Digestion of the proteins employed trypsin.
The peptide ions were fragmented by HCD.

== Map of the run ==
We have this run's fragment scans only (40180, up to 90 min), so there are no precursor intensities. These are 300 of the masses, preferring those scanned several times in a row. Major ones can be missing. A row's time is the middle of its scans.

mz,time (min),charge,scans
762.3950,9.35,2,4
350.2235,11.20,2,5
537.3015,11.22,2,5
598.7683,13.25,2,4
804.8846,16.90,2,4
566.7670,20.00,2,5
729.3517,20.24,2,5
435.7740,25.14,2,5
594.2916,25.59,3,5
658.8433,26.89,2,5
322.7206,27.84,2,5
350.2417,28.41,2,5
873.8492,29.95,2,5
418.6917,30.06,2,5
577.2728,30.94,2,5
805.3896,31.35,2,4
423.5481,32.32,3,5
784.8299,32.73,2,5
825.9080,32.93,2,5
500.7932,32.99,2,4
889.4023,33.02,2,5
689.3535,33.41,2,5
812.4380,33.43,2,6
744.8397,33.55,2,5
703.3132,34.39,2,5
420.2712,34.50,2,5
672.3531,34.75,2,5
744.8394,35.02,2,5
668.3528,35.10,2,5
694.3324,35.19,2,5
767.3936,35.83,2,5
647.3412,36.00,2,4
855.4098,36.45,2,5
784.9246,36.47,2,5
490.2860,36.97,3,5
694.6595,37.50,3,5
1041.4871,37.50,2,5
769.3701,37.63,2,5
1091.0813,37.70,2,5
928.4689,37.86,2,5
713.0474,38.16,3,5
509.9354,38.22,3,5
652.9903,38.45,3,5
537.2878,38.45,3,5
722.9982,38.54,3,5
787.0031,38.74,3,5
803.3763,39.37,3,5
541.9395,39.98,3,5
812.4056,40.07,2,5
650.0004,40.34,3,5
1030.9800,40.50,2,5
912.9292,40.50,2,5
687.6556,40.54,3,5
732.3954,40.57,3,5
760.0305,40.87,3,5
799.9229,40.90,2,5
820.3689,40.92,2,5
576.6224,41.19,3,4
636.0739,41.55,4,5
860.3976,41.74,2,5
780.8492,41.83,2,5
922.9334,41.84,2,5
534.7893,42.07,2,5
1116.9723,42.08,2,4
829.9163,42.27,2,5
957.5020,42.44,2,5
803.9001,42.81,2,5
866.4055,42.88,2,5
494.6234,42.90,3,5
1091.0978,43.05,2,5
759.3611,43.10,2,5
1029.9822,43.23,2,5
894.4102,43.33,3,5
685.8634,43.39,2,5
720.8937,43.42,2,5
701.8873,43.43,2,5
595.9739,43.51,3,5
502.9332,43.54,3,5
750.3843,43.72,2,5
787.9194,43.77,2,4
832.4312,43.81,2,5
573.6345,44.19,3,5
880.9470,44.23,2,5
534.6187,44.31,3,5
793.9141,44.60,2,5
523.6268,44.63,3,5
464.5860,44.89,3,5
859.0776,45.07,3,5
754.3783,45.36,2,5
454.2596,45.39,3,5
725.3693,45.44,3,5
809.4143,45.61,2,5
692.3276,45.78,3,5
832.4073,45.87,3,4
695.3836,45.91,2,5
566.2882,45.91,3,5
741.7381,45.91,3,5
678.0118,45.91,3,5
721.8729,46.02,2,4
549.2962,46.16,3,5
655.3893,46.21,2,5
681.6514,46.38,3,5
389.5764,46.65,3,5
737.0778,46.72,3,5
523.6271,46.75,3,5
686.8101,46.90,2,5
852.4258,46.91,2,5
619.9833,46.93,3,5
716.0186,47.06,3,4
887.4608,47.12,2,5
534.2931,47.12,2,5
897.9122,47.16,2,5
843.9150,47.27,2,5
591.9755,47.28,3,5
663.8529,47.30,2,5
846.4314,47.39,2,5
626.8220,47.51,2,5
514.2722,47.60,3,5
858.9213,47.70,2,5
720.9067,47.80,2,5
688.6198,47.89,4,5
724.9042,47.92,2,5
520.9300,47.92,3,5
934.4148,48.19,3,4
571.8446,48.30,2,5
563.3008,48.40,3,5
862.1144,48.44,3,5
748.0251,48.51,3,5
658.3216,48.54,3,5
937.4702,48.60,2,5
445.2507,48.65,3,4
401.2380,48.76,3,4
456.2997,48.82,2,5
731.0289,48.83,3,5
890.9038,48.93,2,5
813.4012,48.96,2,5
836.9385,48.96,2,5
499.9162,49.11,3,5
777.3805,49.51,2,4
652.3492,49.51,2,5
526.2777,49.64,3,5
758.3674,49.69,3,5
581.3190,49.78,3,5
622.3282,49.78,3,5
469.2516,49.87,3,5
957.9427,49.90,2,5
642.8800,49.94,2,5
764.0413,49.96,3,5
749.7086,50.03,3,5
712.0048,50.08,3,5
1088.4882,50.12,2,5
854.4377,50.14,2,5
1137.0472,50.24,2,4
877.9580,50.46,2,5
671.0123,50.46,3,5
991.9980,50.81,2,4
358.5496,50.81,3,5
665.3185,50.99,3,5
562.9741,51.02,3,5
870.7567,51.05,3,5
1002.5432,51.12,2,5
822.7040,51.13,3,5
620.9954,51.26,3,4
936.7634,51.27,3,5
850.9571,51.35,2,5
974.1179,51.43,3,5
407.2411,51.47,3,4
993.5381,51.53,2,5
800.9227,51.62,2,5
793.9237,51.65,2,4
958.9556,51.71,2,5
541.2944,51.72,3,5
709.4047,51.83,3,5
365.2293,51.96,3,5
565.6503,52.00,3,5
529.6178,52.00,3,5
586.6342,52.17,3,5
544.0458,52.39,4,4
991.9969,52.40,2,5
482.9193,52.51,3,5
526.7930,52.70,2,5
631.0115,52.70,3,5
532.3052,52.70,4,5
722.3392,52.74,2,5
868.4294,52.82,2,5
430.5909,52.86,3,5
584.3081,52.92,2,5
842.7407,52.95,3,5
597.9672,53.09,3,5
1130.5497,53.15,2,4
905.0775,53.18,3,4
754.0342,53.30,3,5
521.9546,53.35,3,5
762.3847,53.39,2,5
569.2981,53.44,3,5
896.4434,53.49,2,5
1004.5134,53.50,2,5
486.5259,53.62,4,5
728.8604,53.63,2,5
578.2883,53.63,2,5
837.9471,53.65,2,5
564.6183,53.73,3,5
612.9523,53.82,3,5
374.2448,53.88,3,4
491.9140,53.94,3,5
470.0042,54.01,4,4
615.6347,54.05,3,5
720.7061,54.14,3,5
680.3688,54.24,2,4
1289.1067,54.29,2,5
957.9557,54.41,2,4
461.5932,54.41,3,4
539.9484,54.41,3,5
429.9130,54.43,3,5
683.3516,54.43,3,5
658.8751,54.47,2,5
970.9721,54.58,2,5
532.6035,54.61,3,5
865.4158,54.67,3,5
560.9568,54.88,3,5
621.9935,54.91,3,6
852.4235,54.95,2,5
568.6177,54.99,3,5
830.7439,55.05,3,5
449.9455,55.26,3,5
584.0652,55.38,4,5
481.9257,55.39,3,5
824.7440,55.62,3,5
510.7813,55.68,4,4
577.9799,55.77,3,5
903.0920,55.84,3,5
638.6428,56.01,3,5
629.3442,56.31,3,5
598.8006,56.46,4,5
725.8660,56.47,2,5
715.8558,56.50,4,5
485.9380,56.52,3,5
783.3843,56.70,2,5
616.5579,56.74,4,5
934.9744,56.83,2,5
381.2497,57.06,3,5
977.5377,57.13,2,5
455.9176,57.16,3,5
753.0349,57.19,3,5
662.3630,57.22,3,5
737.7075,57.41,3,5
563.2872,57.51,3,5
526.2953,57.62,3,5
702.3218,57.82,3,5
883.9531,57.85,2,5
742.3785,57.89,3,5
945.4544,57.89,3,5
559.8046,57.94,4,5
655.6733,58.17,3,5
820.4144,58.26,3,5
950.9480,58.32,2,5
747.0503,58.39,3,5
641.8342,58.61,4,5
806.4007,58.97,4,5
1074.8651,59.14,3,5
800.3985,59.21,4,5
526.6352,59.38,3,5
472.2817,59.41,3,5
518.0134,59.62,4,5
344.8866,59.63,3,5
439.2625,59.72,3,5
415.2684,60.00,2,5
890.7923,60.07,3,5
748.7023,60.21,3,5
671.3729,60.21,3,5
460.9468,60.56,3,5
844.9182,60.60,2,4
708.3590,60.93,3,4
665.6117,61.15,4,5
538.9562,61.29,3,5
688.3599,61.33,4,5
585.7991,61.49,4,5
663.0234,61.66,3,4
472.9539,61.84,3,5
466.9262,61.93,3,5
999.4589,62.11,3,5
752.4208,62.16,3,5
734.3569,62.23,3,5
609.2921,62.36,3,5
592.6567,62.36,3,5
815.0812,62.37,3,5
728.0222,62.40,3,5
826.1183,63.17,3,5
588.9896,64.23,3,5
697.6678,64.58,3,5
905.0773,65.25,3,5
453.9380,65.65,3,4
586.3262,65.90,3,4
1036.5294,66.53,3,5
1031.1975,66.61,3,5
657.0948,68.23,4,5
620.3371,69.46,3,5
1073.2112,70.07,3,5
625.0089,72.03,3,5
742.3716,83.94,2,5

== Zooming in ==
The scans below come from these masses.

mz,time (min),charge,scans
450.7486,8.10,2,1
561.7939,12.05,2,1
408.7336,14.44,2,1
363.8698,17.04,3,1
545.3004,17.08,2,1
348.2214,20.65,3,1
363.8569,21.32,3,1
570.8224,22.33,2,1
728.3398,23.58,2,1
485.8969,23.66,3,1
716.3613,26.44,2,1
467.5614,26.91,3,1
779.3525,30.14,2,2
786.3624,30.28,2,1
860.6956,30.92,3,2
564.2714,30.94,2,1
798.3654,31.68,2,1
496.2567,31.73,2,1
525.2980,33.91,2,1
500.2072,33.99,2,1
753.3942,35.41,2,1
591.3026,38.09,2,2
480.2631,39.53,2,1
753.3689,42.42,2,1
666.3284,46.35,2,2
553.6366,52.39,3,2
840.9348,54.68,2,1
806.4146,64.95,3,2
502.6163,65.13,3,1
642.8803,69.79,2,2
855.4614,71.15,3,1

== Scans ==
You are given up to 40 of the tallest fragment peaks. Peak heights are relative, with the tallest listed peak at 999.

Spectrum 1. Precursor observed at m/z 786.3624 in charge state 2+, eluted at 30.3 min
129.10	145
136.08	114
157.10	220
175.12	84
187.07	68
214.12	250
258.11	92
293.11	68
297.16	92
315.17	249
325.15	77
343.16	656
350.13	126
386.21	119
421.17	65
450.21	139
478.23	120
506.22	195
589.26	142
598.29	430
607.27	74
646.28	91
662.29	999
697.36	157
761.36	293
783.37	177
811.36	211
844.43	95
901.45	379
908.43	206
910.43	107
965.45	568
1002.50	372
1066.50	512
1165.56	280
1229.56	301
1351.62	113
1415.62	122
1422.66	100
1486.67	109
Proposed sequence: no peptide assigned

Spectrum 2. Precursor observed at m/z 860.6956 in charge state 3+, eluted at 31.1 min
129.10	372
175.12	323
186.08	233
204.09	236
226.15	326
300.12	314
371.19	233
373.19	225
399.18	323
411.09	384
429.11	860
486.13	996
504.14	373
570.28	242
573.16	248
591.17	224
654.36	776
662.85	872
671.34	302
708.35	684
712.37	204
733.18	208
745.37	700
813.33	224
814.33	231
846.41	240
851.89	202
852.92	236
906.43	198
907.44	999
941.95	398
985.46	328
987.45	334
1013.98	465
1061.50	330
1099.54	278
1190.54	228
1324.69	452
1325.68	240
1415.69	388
Proposed sequence: C(pyrocam)DSTGSC(cam)QGAVQRGDTATPEC(cam)ALR (confidence 35%); something else (confidence 65%)
Identified fragments: 175.12 (y1) | 745.37 (y6) | 373.19 (y6++) | 846.41 (y7) | 1190.54 (y11) | 504.14 (b5) | 591.17 (b6) | 429.11 (b4-H2O) | 486.13 (b5-H2O) | 573.16 (b6-H2O) | 371.19 (int. TATP)

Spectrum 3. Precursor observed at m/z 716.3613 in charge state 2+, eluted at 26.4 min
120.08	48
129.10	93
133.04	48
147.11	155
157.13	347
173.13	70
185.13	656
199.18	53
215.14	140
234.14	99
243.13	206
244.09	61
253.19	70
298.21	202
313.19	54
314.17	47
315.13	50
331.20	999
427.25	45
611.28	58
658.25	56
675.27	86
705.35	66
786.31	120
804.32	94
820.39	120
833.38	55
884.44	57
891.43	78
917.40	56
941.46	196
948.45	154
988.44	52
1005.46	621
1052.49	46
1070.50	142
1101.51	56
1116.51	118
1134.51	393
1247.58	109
Proposed sequence: ALIEGGADM(ox)NIPSK (confidence 99%)
Identified fragments: 147.11 (y1) | 234.14 (y2) | 331.20 (y3) | 705.35 (y6) | 820.39 (y7) | 891.43 (y8) | 948.45 (y9) | 1005.46 (y10) | 1134.51 (y11) | 1247.58 (y12) | 185.13 (b2) | 298.21 (b3) | 427.25 (b4) | 988.44 (b10) | 1101.51 (b11) | 129.10 (y1-H2O) | 313.19 (y3-H2O) | 314.17 (y3-NH3) | 884.44 (y9-CH4SO) | 941.46 (y10-CH4SO) | 1070.50 (y11-CH4SO) | 157.13 (a2) | 215.14 (int. IE-CO) | 243.13 (int. IE) | 244.09 (int. EGG) | 315.13 (int. EGGA)

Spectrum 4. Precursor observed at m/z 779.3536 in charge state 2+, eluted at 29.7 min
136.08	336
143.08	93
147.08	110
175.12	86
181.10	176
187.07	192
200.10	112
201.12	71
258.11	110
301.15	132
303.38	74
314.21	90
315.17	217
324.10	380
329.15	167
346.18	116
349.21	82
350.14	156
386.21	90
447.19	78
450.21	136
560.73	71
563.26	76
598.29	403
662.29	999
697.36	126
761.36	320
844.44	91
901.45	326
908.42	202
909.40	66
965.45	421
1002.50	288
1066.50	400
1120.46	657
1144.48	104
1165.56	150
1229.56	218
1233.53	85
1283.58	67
Proposed sequence: AAGEYTGFVPDM(ox)QR (confidence 99%)
Identified fragments: 175.12 (y1) | 450.21 (y3) | 662.29 (y5) | 761.36 (y6) | 908.42 (y7) | 965.45 (y8) | 1066.50 (y9) | 1229.56 (y10) | 143.08 (b2) | 200.10 (b3) | 329.15 (b4) | 386.21 (y3-CH4SO) | 598.29 (y5-CH4SO) | 697.36 (y6-CH4SO) | 844.44 (y7-CH4SO) | 901.45 (y8-CH4SO) | 1002.50 (y9-CH4SO) | 1165.56 (y10-CH4SO) | 301.15 (a4) | 187.07 (int. GE) | 258.11 (int. AGE) | 350.14 (int. GEY) | 136.08 (imm Y)

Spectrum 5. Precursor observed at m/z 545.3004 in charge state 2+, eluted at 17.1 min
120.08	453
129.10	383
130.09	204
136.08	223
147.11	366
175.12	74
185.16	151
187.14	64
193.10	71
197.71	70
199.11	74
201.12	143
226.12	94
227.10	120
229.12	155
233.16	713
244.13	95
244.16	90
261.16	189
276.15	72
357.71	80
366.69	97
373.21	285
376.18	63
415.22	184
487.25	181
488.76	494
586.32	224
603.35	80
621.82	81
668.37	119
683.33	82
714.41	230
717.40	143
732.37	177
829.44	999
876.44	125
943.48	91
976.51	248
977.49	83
Proposed sequence: LFDKVNPEK (confidence 99%)
Identified fragments: 147.11 (y1) | 276.15 (y2) | 373.21 (y3) | 487.25 (y4) | 244.13 (y4++) | 586.32 (y5) | 714.41 (y6) | 357.71 (y6++) | 829.44 (y7) | 415.22 (y7++) | 976.51 (y8) | 488.76 (y8++) | 261.16 (b2) | 376.18 (b3) | 603.35 (b5) | 717.40 (b6) | 943.48 (b8) | 129.10 (y1-H2O) | 130.09 (y1-NH3) | 233.16 (a2) | 199.11 (int. PE-CO) | 227.10 (int. PE) | 120.08 (imm F)

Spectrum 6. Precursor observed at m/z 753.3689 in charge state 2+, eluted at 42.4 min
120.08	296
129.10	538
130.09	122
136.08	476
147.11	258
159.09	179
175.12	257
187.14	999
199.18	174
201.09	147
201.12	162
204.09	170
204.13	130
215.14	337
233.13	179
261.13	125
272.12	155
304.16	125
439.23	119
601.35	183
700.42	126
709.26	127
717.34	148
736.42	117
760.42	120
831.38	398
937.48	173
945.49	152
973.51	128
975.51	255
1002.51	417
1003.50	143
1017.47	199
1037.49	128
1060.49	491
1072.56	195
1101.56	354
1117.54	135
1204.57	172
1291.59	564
Proposed sequence: TISSDGPYFVYTR (confidence 99%)
Identified fragments: 175.12 (y1) | 439.23 (y3) | 945.49 (y7) | 1002.51 (y8) | 1117.54 (y9) | 1204.57 (y10) | 1291.59 (y11) | 215.14 (b2) | 187.14 (a2) | 201.12 (int. IS) | 233.13 (int. PY-CO) | 261.13 (int. PY) | 120.08 (imm F) | 136.08 (imm Y)

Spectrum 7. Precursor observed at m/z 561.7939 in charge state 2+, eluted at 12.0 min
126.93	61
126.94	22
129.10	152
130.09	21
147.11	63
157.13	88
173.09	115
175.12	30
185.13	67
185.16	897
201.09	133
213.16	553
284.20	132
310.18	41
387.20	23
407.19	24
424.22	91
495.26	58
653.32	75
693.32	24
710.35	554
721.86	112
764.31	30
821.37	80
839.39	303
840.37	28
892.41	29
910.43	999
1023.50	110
Proposed sequence: VLAEGGTANYK (confidence 99%)
Identified fragments: 147.11 (y1) | 310.18 (y2) | 424.22 (y3) | 495.26 (y4) | 653.32 (y6) | 710.35 (y7) | 839.39 (y8) | 910.43 (y9) | 1023.50 (y10) | 213.16 (b2) | 284.20 (b3) | 129.10 (y1-H2O) | 130.09 (y1-NH3) | 407.19 (y3-NH3) | 693.32 (y7-NH3) | 821.37 (y8-H2O) | 892.41 (y9-H2O) | 185.16 (a2) | 157.13 (int. LA-CO) | 173.09 (int. TA) | 185.13 (int. LA) | 201.09 (int. AE)

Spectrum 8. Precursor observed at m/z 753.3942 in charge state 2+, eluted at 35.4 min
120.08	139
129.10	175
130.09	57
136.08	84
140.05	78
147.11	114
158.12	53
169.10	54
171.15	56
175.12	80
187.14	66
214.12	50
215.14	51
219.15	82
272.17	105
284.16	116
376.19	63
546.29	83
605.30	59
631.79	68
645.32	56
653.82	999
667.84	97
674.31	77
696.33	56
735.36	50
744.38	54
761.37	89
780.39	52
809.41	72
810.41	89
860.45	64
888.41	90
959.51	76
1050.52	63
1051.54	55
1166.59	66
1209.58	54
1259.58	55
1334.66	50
Proposed sequence: VVPPFNAYAPSGSAK selected as M+1 (confidence 90%)
Identified fragments: 147.11 (y1) | 546.29 (y6) | 780.39 (y8) | 1209.58 (y12) | 605.30 (y12++) | 653.82 (y13++) | 129.10 (y1-H2O) | 130.09 (y1-NH3) | 171.15 (a2) | 744.38 (precursor-NH3++) | 169.10 (int. AP) | 120.08 (imm F) | 136.08 (imm Y)

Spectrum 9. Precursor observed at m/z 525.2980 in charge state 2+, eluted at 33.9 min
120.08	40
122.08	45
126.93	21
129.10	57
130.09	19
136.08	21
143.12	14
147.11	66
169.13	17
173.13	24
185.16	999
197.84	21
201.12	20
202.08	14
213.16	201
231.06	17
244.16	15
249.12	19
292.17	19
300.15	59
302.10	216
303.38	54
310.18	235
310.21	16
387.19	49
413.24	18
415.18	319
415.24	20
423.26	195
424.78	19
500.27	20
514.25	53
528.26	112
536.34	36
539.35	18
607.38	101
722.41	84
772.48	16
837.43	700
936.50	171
Proposed sequence: LVDDAIIYK (confidence 99%)
Identified fragments: 147.11 (y1) | 310.18 (y2) | 423.26 (y3) | 536.34 (y4) | 607.38 (y5) | 722.41 (y6) | 837.43 (y7) | 936.50 (y8) | 213.16 (b2) | 514.25 (b5) | 129.10 (y1-H2O) | 130.09 (y1-NH3) | 292.17 (y2-H2O) | 185.16 (a2) | 231.06 (int. DD) | 300.15 (int. DAI) | 302.10 (int. DDA) | 413.24 (int. DAII) | 415.18 (int. DDAI) | 136.08 (imm Y)

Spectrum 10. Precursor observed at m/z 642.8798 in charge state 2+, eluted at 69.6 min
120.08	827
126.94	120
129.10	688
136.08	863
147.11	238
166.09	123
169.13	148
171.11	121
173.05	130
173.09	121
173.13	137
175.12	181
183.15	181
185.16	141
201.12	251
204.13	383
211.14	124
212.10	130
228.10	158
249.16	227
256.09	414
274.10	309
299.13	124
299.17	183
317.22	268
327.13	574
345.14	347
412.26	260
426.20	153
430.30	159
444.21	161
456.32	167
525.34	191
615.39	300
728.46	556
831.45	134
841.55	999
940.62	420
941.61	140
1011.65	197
Proposed sequence: DGTAVLINALIGK (confidence 99%)
Identified fragments: 147.11 (y1) | 204.13 (y2) | 317.22 (y3) | 430.30 (y4) | 615.39 (y6) | 728.46 (y7) | 841.55 (y8) | 940.62 (y9) | 1011.65 (y10) | 173.05 (b2) | 274.10 (b3) | 345.14 (b4) | 444.21 (b5) | 129.10 (y1-H2O) | 256.09 (b3-H2O) | 327.13 (b4-H2O) | 426.20 (b5-H2O) | 171.11 (int. AV) | 173.09 (int. TA) | 299.17 (int. INA) | 412.26 (int. LINA)

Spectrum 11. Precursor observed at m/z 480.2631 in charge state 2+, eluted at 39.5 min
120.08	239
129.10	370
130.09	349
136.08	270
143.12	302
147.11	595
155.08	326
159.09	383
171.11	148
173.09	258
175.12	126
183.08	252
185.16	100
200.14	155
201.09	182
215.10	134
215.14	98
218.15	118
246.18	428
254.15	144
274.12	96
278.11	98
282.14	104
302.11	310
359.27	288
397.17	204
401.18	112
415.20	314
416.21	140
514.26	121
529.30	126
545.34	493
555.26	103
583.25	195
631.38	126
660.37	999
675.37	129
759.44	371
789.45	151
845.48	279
Proposed sequence: EAVDWLVK (confidence 98%)
Identified fragments: 147.11 (y1) | 246.18 (y2) | 359.27 (y3) | 545.34 (y4) | 660.37 (y5) | 759.44 (y6) | 201.09 (b2) | 129.10 (y1-H2O) | 130.09 (y1-NH3) | 183.08 (b2-H2O) | 282.14 (b3-H2O) | 397.17 (b4-H2O) | 583.25 (b5-H2O) | 173.09 (a2) | 143.12 (int. AV-CO) | 171.11 (int. AV) | 215.10 (int. VD) | 274.12 (int. DW-CO) | 302.11 (int. DW) | 401.18 (int. VDW) | 415.20 (int. DWL) | 514.26 (int. VDWL) | 159.09 (imm W)

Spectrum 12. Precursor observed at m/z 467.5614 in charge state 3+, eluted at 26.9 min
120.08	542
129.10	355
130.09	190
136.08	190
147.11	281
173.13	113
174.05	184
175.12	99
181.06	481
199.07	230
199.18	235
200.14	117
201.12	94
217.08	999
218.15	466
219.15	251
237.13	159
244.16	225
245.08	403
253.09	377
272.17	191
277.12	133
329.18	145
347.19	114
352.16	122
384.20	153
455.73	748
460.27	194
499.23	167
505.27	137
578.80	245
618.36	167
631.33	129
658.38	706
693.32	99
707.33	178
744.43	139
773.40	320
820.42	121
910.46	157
Proposed sequence: DEFVHDPTLEAK (confidence 99%)
Identified fragments: 147.11 (y1) | 218.15 (y2) | 347.19 (y3) | 460.27 (y4) | 658.38 (y6) | 773.40 (y7) | 910.46 (y8) | 455.73 (y8++) | 505.27 (y9++) | 578.80 (y10++) | 245.08 (b2) | 129.10 (y1-H2O) | 130.09 (y1-NH3) | 200.14 (y2-H2O) | 201.12 (y2-NH3) | 329.18 (y3-H2O) | 217.08 (a2) | 237.13 (int. VH) | 253.09 (int. HD) | 277.12 (int. EF) | 352.16 (int. VHD) | 384.20 (int. FVH) | 499.23 (int. FVHD) | 120.08 (imm F)

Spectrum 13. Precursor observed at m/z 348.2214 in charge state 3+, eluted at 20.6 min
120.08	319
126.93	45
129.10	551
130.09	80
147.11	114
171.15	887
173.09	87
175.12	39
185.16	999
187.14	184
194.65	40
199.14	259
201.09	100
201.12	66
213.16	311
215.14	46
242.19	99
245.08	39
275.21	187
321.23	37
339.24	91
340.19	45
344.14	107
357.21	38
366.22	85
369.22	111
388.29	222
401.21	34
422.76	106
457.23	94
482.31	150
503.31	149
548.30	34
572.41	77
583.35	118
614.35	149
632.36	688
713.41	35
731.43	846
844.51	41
Proposed sequence: VVIVEDLKK (confidence 99%)
Identified fragments: 147.11 (y1) | 275.21 (y2) | 388.29 (y3) | 194.65 (y3++) | 503.31 (y4) | 632.36 (y5) | 731.43 (y6) | 366.22 (y6++) | 844.51 (y7) | 422.76 (y7++) | 199.14 (b2) | 129.10 (y1-H2O) | 130.09 (y1-NH3) | 614.35 (y5-H2O) | 713.41 (y6-H2O) | 357.21 (y6-H2O++) | 171.15 (a2) | 185.16 (int. VI-CO) | 213.16 (int. VI) | 242.19 (int. LK) | 245.08 (int. ED) | 344.14 (int. VED) | 457.23 (int. IVED)

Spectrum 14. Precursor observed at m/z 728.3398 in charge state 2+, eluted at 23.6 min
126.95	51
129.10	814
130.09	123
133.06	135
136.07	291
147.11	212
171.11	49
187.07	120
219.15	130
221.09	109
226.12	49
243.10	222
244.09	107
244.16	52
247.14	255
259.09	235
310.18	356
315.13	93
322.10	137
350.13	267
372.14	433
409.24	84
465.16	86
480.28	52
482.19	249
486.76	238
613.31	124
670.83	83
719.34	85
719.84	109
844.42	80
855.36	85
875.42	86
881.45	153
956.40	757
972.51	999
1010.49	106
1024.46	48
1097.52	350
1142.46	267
Proposed sequence: DDKSETNWAVYK (confidence 99%)
Identified fragments: 147.11 (y1) | 310.18 (y2) | 409.24 (y3) | 480.28 (y4) | 881.45 (y7) | 1010.49 (y8) | 1097.52 (y9) | 613.31 (y10++) | 670.83 (y11++) | 129.10 (y1-H2O) | 130.09 (y1-NH3) | 136.07 (imm Y)

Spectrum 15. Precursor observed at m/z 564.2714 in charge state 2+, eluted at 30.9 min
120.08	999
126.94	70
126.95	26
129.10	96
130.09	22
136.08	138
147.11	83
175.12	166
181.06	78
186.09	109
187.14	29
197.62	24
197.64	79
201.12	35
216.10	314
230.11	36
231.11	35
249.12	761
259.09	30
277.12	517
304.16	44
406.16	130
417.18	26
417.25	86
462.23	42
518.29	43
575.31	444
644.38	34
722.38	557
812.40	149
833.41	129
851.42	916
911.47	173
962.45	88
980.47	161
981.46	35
Proposed sequence: FEEFGTIER (confidence 99%)
Identified fragments: 175.12 (y1) | 304.16 (y2) | 417.25 (y3) | 518.29 (y4) | 575.31 (y5) | 722.38 (y6) | 851.42 (y7) | 980.47 (y8) | 277.12 (b2) | 406.16 (b3) | 833.41 (y7-H2O) | 962.45 (y8-H2O) | 249.12 (a2) | 259.09 (int. EE) | 120.08 (imm F)

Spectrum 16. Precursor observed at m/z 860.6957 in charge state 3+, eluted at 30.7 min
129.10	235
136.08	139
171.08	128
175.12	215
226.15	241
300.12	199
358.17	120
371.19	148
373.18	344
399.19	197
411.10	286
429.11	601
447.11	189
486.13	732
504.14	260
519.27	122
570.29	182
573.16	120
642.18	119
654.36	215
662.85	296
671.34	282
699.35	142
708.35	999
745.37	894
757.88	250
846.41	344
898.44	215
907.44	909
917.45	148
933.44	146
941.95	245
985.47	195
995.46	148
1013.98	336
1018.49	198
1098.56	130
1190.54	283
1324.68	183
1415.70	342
Proposed sequence: C(pyrocam)DSTGSC(cam)QGAVQRGDTATPEC(cam)ALR (confidence 35%); something else (confidence 65%)
Identified fragments: 175.12 (y1) | 519.27 (y4) | 745.37 (y6) | 373.18 (y6++) | 846.41 (y7) | 917.45 (y8) | 1018.49 (y9) | 1190.54 (y11) | 995.46 (y18++) | 447.11 (b4) | 504.14 (b5) | 429.11 (b4-H2O) | 486.13 (b5-H2O) | 573.16 (b6-H2O) | 371.19 (int. TATP) | 399.19 (int. ATPE)

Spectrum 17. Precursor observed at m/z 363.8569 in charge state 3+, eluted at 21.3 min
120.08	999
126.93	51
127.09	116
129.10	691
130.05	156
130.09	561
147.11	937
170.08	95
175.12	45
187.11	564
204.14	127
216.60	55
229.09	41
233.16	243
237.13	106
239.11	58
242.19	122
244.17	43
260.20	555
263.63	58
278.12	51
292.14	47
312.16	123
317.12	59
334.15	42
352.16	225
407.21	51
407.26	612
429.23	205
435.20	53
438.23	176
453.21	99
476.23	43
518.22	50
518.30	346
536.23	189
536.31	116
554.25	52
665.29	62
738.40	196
Proposed sequence: DVHTTEFLK (confidence 99%)
Identified fragments: 147.11 (y1) | 260.20 (y2) | 407.26 (y3) | 204.14 (y3++) | 536.31 (y4) | 738.40 (y6) | 438.23 (y7++) | 352.16 (b3) | 453.21 (b4) | 554.25 (b5) | 129.10 (y1-H2O) | 130.09 (y1-NH3) | 242.19 (y2-H2O) | 518.30 (y4-H2O) | 429.23 (y7-H2O++) | 334.15 (b3-H2O) | 435.20 (b4-H2O) | 665.29 (b6-H2O) | 187.11 (a2) | 237.13 (int. VH) | 239.11 (int. HT) | 120.08 (imm F)

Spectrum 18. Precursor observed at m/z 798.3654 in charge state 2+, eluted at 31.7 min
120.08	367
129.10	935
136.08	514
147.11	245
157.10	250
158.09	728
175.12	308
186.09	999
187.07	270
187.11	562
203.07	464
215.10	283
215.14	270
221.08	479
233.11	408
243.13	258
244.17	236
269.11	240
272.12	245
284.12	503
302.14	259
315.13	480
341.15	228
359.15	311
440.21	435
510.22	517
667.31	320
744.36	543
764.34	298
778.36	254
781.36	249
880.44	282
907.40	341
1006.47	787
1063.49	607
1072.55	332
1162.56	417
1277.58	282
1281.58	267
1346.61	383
Proposed sequence: NAESNAEFKGLDVDS (confidence 75%); something else (confidence 25%)
Identified fragments: 221.08 (y2) | 880.44 (y8) | 1281.58 (y12) | 186.09 (b2) | 315.13 (b3) | 203.07 (y2-H2O) | 302.14 (y3-H2O) | 1063.49 (y10-NH3) | 158.09 (a2) | 120.08 (imm F)

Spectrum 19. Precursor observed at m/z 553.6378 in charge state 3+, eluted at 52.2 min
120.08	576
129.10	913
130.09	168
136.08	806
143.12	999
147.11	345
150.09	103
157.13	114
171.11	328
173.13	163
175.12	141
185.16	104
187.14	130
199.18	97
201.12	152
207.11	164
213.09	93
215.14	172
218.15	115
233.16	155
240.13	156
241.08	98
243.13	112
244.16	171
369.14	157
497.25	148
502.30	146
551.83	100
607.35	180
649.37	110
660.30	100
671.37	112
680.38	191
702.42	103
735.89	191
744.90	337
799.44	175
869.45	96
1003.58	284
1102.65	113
Proposed sequence: GLEEQVSTLKDQLAK (confidence 99%)
Identified fragments: 147.11 (y1) | 218.15 (y2) | 702.42 (y6) | 1003.58 (y9) | 502.30 (y9++) | 1102.65 (y10) | 551.83 (y10++) | 680.38 (y12++) | 744.90 (y13++) | 171.11 (b2) | 129.10 (y1-H2O) | 130.09 (y1-NH3) | 201.12 (y2-NH3) | 607.35 (y11-NH3++) | 671.37 (y12-H2O++) | 735.89 (y13-H2O++) | 143.12 (a2) | 187.14 (int. TL-CO) | 215.14 (int. TL) | 243.13 (int. LE)

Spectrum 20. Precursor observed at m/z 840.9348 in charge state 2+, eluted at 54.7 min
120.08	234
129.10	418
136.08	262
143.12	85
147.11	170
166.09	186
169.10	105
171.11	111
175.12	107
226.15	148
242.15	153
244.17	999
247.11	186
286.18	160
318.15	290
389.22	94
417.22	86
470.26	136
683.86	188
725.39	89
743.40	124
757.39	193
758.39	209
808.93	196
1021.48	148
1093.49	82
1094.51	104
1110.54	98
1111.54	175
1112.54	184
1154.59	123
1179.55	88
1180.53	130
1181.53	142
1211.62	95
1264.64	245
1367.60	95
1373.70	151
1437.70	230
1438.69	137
Proposed sequence: GLNEIYGHDLVPEPK (confidence 80%); something else (confidence 20%)
Identified fragments: 147.11 (y1) | 244.17 (y2) | 470.26 (y4) | 1154.59 (y10) | 171.11 (b2) | 1112.54 (b10) | 1437.70 (b13) | 129.10 (y1-H2O) | 226.15 (y2-H2O) | 143.12 (a2) | 136.08 (imm Y)

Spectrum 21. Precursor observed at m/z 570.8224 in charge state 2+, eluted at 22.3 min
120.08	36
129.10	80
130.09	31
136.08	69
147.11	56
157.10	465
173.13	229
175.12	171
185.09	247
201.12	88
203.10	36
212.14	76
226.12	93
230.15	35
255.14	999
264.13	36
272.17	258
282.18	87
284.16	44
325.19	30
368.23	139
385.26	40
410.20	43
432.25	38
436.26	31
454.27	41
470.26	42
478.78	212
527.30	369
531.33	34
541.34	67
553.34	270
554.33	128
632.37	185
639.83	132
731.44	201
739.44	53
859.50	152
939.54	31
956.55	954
Proposed sequence: SPPQVTVTGVR (confidence 99%)
Identified fragments: 175.12 (y1) | 432.25 (y4) | 531.33 (y5) | 632.37 (y6) | 731.44 (y7) | 859.50 (y8) | 956.55 (y9) | 478.78 (y9++) | 527.30 (y10++) | 185.09 (b2) | 410.20 (b4) | 470.26 (y9-NH3++) | 264.13 (b3-H2O) | 157.10 (a2) | 173.13 (int. VT-CO) | 201.12 (int. VT) | 226.12 (int. PQ) | 325.19 (int. PQV)

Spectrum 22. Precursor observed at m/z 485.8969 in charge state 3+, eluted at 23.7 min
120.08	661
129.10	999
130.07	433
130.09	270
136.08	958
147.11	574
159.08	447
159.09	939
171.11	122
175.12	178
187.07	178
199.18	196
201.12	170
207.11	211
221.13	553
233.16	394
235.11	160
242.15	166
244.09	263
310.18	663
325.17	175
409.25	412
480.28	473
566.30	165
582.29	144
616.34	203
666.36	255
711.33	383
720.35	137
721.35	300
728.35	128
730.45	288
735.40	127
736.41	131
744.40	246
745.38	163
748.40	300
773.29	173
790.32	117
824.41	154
Same neutral mass as scan 14, at another charge and at about the same time. Shared peaks include scan 14's y1, y2, y3 and y4.
Proposed sequence: DDKSETNWAVYK (confidence 90%)
Identified fragments: 147.11 (y1) | 310.18 (y2) | 409.25 (y3) | 480.28 (y4) | 666.36 (y5) | 790.32 (b7) | 129.10 (y1-H2O) | 130.09 (y1-NH3) | 325.17 (y5-NH3++) | 773.29 (b7-NH3) | 136.08 (imm Y) | 159.09 (imm W)

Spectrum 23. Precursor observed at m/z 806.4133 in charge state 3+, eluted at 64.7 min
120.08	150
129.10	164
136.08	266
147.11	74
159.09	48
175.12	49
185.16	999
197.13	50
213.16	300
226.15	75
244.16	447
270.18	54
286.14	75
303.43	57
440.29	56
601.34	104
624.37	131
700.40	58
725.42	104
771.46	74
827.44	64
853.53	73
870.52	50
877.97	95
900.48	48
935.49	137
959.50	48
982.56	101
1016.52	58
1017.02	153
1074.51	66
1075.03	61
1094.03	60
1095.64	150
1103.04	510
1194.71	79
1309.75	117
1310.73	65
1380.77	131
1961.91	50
Proposed sequence: VIGDYDTC(cam)LADVLEKTPSPVPK (confidence 99%)
Identified fragments: 147.11 (y1) | 244.16 (y2) | 440.29 (y4) | 624.37 (y6) | 725.42 (y7) | 982.56 (y9) | 1095.64 (y10) | 1194.71 (y11) | 1309.75 (y12) | 1380.77 (y13) | 827.44 (y15++) | 877.97 (y16++) | 935.49 (y17++) | 1017.02 (y18++) | 1074.51 (y19++) | 1103.04 (y20++) | 213.16 (b2) | 270.18 (b3) | 129.10 (y1-H2O) | 226.15 (y2-H2O) | 1094.03 (y20-H2O++) | 185.16 (a2) | 197.13 (int. PV) | 286.14 (int. IGD) | 136.08 (imm Y)

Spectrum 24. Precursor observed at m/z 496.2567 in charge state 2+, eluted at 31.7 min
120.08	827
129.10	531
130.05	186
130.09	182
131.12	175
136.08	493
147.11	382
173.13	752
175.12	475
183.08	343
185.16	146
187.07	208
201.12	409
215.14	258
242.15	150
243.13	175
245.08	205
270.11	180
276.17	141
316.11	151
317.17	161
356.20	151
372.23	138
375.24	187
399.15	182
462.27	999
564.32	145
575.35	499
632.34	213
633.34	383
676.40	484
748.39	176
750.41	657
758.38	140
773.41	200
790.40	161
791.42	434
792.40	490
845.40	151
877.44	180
Proposed sequence: (ac)-SADTLSVTR (confidence 99%)
Identified fragments: 175.12 (y1) | 276.17 (y2) | 375.24 (y3) | 462.27 (y4) | 575.35 (y5) | 676.40 (y6) | 791.42 (y7) | 130.05 (b1) | 316.11 (b3) | 773.41 (y7-H2O) | 183.08 (b2-H2O) | 399.15 (b4-H2O)

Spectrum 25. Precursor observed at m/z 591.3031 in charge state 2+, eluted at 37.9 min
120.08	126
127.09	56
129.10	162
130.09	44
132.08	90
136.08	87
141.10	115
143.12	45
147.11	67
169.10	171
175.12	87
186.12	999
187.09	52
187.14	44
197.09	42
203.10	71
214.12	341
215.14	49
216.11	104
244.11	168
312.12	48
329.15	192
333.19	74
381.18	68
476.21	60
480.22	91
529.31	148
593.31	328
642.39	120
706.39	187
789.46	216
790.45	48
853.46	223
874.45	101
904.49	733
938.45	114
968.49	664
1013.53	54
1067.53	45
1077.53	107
Proposed sequence: NVDFIIM(ox)GTR (confidence 99%)
Identified fragments: 175.12 (y1) | 333.19 (y3) | 480.22 (y4) | 593.31 (y5) | 706.39 (y6) | 853.46 (y7) | 968.49 (y8) | 214.12 (b2) | 329.15 (b3) | 476.21 (b4) | 529.31 (y5-CH4SO) | 642.39 (y6-CH4SO) | 789.46 (y7-CH4SO) | 904.49 (y8-CH4SO) | 197.09 (b2-NH3) | 312.12 (b3-NH3) | 186.12 (a2) | 120.08 (imm F)

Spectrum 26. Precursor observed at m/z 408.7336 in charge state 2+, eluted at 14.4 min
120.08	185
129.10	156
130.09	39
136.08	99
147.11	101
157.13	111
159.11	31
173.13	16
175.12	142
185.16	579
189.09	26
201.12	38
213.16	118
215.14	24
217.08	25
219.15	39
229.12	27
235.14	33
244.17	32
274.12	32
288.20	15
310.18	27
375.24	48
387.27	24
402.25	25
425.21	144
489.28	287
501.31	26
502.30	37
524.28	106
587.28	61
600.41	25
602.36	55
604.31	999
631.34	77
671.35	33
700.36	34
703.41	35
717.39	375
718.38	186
Proposed sequence: not identified

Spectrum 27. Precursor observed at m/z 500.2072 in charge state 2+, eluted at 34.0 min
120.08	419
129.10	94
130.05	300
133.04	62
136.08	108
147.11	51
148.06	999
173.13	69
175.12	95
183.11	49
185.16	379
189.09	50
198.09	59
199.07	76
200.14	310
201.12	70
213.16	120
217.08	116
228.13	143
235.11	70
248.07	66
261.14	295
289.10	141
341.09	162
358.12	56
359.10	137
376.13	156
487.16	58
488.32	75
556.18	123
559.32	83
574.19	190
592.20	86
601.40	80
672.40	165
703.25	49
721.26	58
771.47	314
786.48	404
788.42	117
Proposed sequence: ESC(cam)QSFLE (confidence 99%)
Identified fragments: 148.06 (y1) | 261.14 (y2) | 217.08 (b2) | 592.20 (b5) | 130.05 (y1-H2O) | 199.07 (b2-H2O) | 359.10 (b3-H2O) | 487.16 (b4-H2O) | 574.19 (b5-H2O) | 721.26 (b6-H2O) | 189.09 (a2) | 235.11 (int. SF) | 248.07 (int. SC(cam)) | 289.10 (int. C(cam)Q) | 358.12 (int. SC(cam)Q-H2O) | 376.13 (int. SC(cam)Q) | 120.08 (imm F) | 133.04 (imm C(cam))

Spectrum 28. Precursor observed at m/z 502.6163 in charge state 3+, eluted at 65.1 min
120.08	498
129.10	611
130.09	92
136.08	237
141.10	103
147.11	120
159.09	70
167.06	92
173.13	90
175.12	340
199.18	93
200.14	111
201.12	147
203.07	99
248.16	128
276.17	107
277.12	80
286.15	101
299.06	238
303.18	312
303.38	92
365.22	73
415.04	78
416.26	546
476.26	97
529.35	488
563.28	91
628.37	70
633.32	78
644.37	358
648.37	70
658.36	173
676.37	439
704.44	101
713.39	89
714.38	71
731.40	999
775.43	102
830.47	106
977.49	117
Proposed sequence: AKFESLVSDLIQR (confidence 98%)
Identified fragments: 175.12 (y1) | 303.18 (y2) | 416.26 (y3) | 529.35 (y4) | 644.37 (y5) | 731.40 (y6) | 830.47 (y7) | 200.14 (b2) | 563.28 (b5) | 676.37 (b6) | 775.43 (b7) | 977.49 (b9) | 286.15 (y2-NH3) | 713.39 (y6-H2O) | 714.38 (y6-NH3) | 658.36 (b6-H2O) | 648.37 (a6) | 173.13 (int. SL-CO) | 201.12 (int. SL) | 203.07 (int. SD) | 277.12 (int. FE) | 120.08 (imm F)

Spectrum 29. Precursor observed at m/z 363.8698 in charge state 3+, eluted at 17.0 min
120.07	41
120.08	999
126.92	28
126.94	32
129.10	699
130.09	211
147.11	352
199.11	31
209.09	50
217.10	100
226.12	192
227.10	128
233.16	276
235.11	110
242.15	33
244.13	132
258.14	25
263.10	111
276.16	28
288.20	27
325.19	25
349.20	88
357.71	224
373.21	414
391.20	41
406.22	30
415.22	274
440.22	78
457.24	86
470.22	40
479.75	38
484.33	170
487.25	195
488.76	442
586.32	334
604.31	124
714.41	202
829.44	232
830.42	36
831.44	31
The same neutral mass as scan 5, in a different charge state and at about the same time. The peaks in common include that scan's y4, y4++, y5, y6, y6++, y7, y7++ and y8++.
Proposed sequence: LFDKVNPEK (confidence 99%)
Identified fragments: 147.11 (y1) | 276.16 (y2) | 373.21 (y3) | 487.25 (y4) | 244.13 (y4++) | 586.32 (y5) | 714.41 (y6) | 357.71 (y6++) | 829.44 (y7) | 415.22 (y7++) | 488.76 (y8++) | 129.10 (y1-H2O) | 130.09 (y1-NH3) | 258.14 (y2-H2O) | 470.22 (y4-NH3) | 349.20 (y6-NH3++) | 406.22 (y7-H2O++) | 479.75 (y8-H2O++) | 233.16 (a2) | 199.11 (int. PE-CO) | 209.09 (int. PE-H2O) | 227.10 (int. PE) | 235.11 (int. FD-CO) | 263.10 (int. FD) | 391.20 (int. FDK) | 440.22 (int. VNPE) | 457.24 (int. DKVN) | 120.08 (imm F)

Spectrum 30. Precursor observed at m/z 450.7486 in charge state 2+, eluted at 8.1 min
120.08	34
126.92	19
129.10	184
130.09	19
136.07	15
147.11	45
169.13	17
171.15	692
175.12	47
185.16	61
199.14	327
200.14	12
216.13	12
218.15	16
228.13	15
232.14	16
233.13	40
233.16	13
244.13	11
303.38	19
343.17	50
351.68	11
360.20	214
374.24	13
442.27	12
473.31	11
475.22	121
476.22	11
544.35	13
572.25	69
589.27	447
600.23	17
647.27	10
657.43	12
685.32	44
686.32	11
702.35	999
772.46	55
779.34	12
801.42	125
Proposed sequence: VVINDQGR (confidence 99%)
Identified fragments: 175.12 (y1) | 232.14 (y2) | 360.20 (y3) | 475.22 (y4) | 589.27 (y5) | 702.35 (y6) | 351.68 (y6++) | 801.42 (y7) | 199.14 (b2) | 572.25 (y5-NH3) | 685.32 (y6-NH3) | 171.15 (a2) | 200.14 (int. IN-CO) | 228.13 (int. IN)

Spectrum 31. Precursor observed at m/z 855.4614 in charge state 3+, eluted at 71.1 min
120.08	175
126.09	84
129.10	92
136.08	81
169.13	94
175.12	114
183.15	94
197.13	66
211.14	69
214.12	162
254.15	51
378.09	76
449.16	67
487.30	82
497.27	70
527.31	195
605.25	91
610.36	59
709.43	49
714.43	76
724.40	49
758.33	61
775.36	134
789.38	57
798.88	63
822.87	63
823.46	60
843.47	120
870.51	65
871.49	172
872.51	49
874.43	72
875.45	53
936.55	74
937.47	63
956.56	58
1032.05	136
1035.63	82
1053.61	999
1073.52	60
Proposed sequence: VNLPATQVLVC(cam)C(cam)GVPLENIAQIR (confidence 99%)
Identified fragments: 175.12 (y1) | 487.30 (y4) | 714.43 (y6) | 843.47 (y7) | 956.56 (y8) | 1053.61 (y9) | 527.31 (y9++) | 214.12 (b2) | 724.40 (b7) | 823.46 (b8) | 936.55 (b9) | 1035.63 (b10) | 169.13 (int. VP-CO) | 183.15 (int. LP-CO) | 197.13 (int. VP) | 211.14 (int. LP) | 254.15 (int. GVP) | 378.09 (int. C(cam)C(cam)G) | 497.27 (int. PATQV) | 610.36 (int. PATQVL)

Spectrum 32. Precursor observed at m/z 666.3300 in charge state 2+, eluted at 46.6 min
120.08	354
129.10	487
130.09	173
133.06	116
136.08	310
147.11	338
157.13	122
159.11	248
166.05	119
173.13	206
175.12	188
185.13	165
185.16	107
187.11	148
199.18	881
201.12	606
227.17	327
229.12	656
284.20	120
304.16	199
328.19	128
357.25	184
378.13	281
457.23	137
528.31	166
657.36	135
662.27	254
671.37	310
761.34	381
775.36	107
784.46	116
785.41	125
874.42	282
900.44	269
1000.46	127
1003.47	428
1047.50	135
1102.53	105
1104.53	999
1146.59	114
Proposed sequence: DLVELVQDDER selected as M+1 (confidence 99%)
Identified fragments: 175.12 (y1) | 304.16 (y2) | 662.27 (y5) | 761.34 (y6) | 874.42 (y7) | 1003.47 (y8) | 1102.53 (y9) | 229.12 (b2) | 328.19 (b3) | 457.23 (b4) | 201.12 (a2)

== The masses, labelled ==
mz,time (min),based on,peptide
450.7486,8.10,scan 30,VVINDQGR
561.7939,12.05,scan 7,VLAEGGTANYK
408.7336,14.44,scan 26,not assigned
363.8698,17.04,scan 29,LFDKVNPEK
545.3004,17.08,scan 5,LFDKVNPEK
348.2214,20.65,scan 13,VVIVEDLKK
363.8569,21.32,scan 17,DVHTTEFLK
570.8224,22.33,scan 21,SPPQVTVTGVR
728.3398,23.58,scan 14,DDKSETNWAVYK
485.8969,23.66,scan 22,DDKSETNWAVYK
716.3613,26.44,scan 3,ALIEGGADM(ox)NIPSK
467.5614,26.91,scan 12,DEFVHDPTLEAK
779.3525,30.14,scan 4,AAGEYTGFVPDM(ox)QR
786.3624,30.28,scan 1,not assigned
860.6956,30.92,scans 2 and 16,C(pyrocam)DSTGSC(cam)QGAVQRGDTATPEC(cam)ALR (only a guess)
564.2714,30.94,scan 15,FEEFGTIER
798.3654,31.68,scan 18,NAESNAEFKGLDVDS (uncertain)
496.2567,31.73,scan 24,(ac)-SADTLSVTR
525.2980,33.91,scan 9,LVDDAIIYK
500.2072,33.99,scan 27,ESC(cam)QSFLE
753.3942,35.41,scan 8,VVPPFNAYAPSGSAK selected as M+1
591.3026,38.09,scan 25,NVDFIIM(ox)GTR
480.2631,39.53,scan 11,EAVDWLVK
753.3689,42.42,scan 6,TISSDGPYFVYTR
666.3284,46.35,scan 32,DLVELVQDDER selected as M+1
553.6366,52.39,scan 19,GLEEQVSTLKDQLAK
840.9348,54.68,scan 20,GLNEIYGHDLVPEPK (uncertain)
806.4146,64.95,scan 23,VIGDYDTC(cam)LADVLEKTPSPVPK
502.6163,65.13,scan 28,AKFESLVSDLIQR
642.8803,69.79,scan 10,DGTAVLINALIGK
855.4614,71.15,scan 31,VNLPATQVLVC(cam)C(cam)GVPLENIAQIR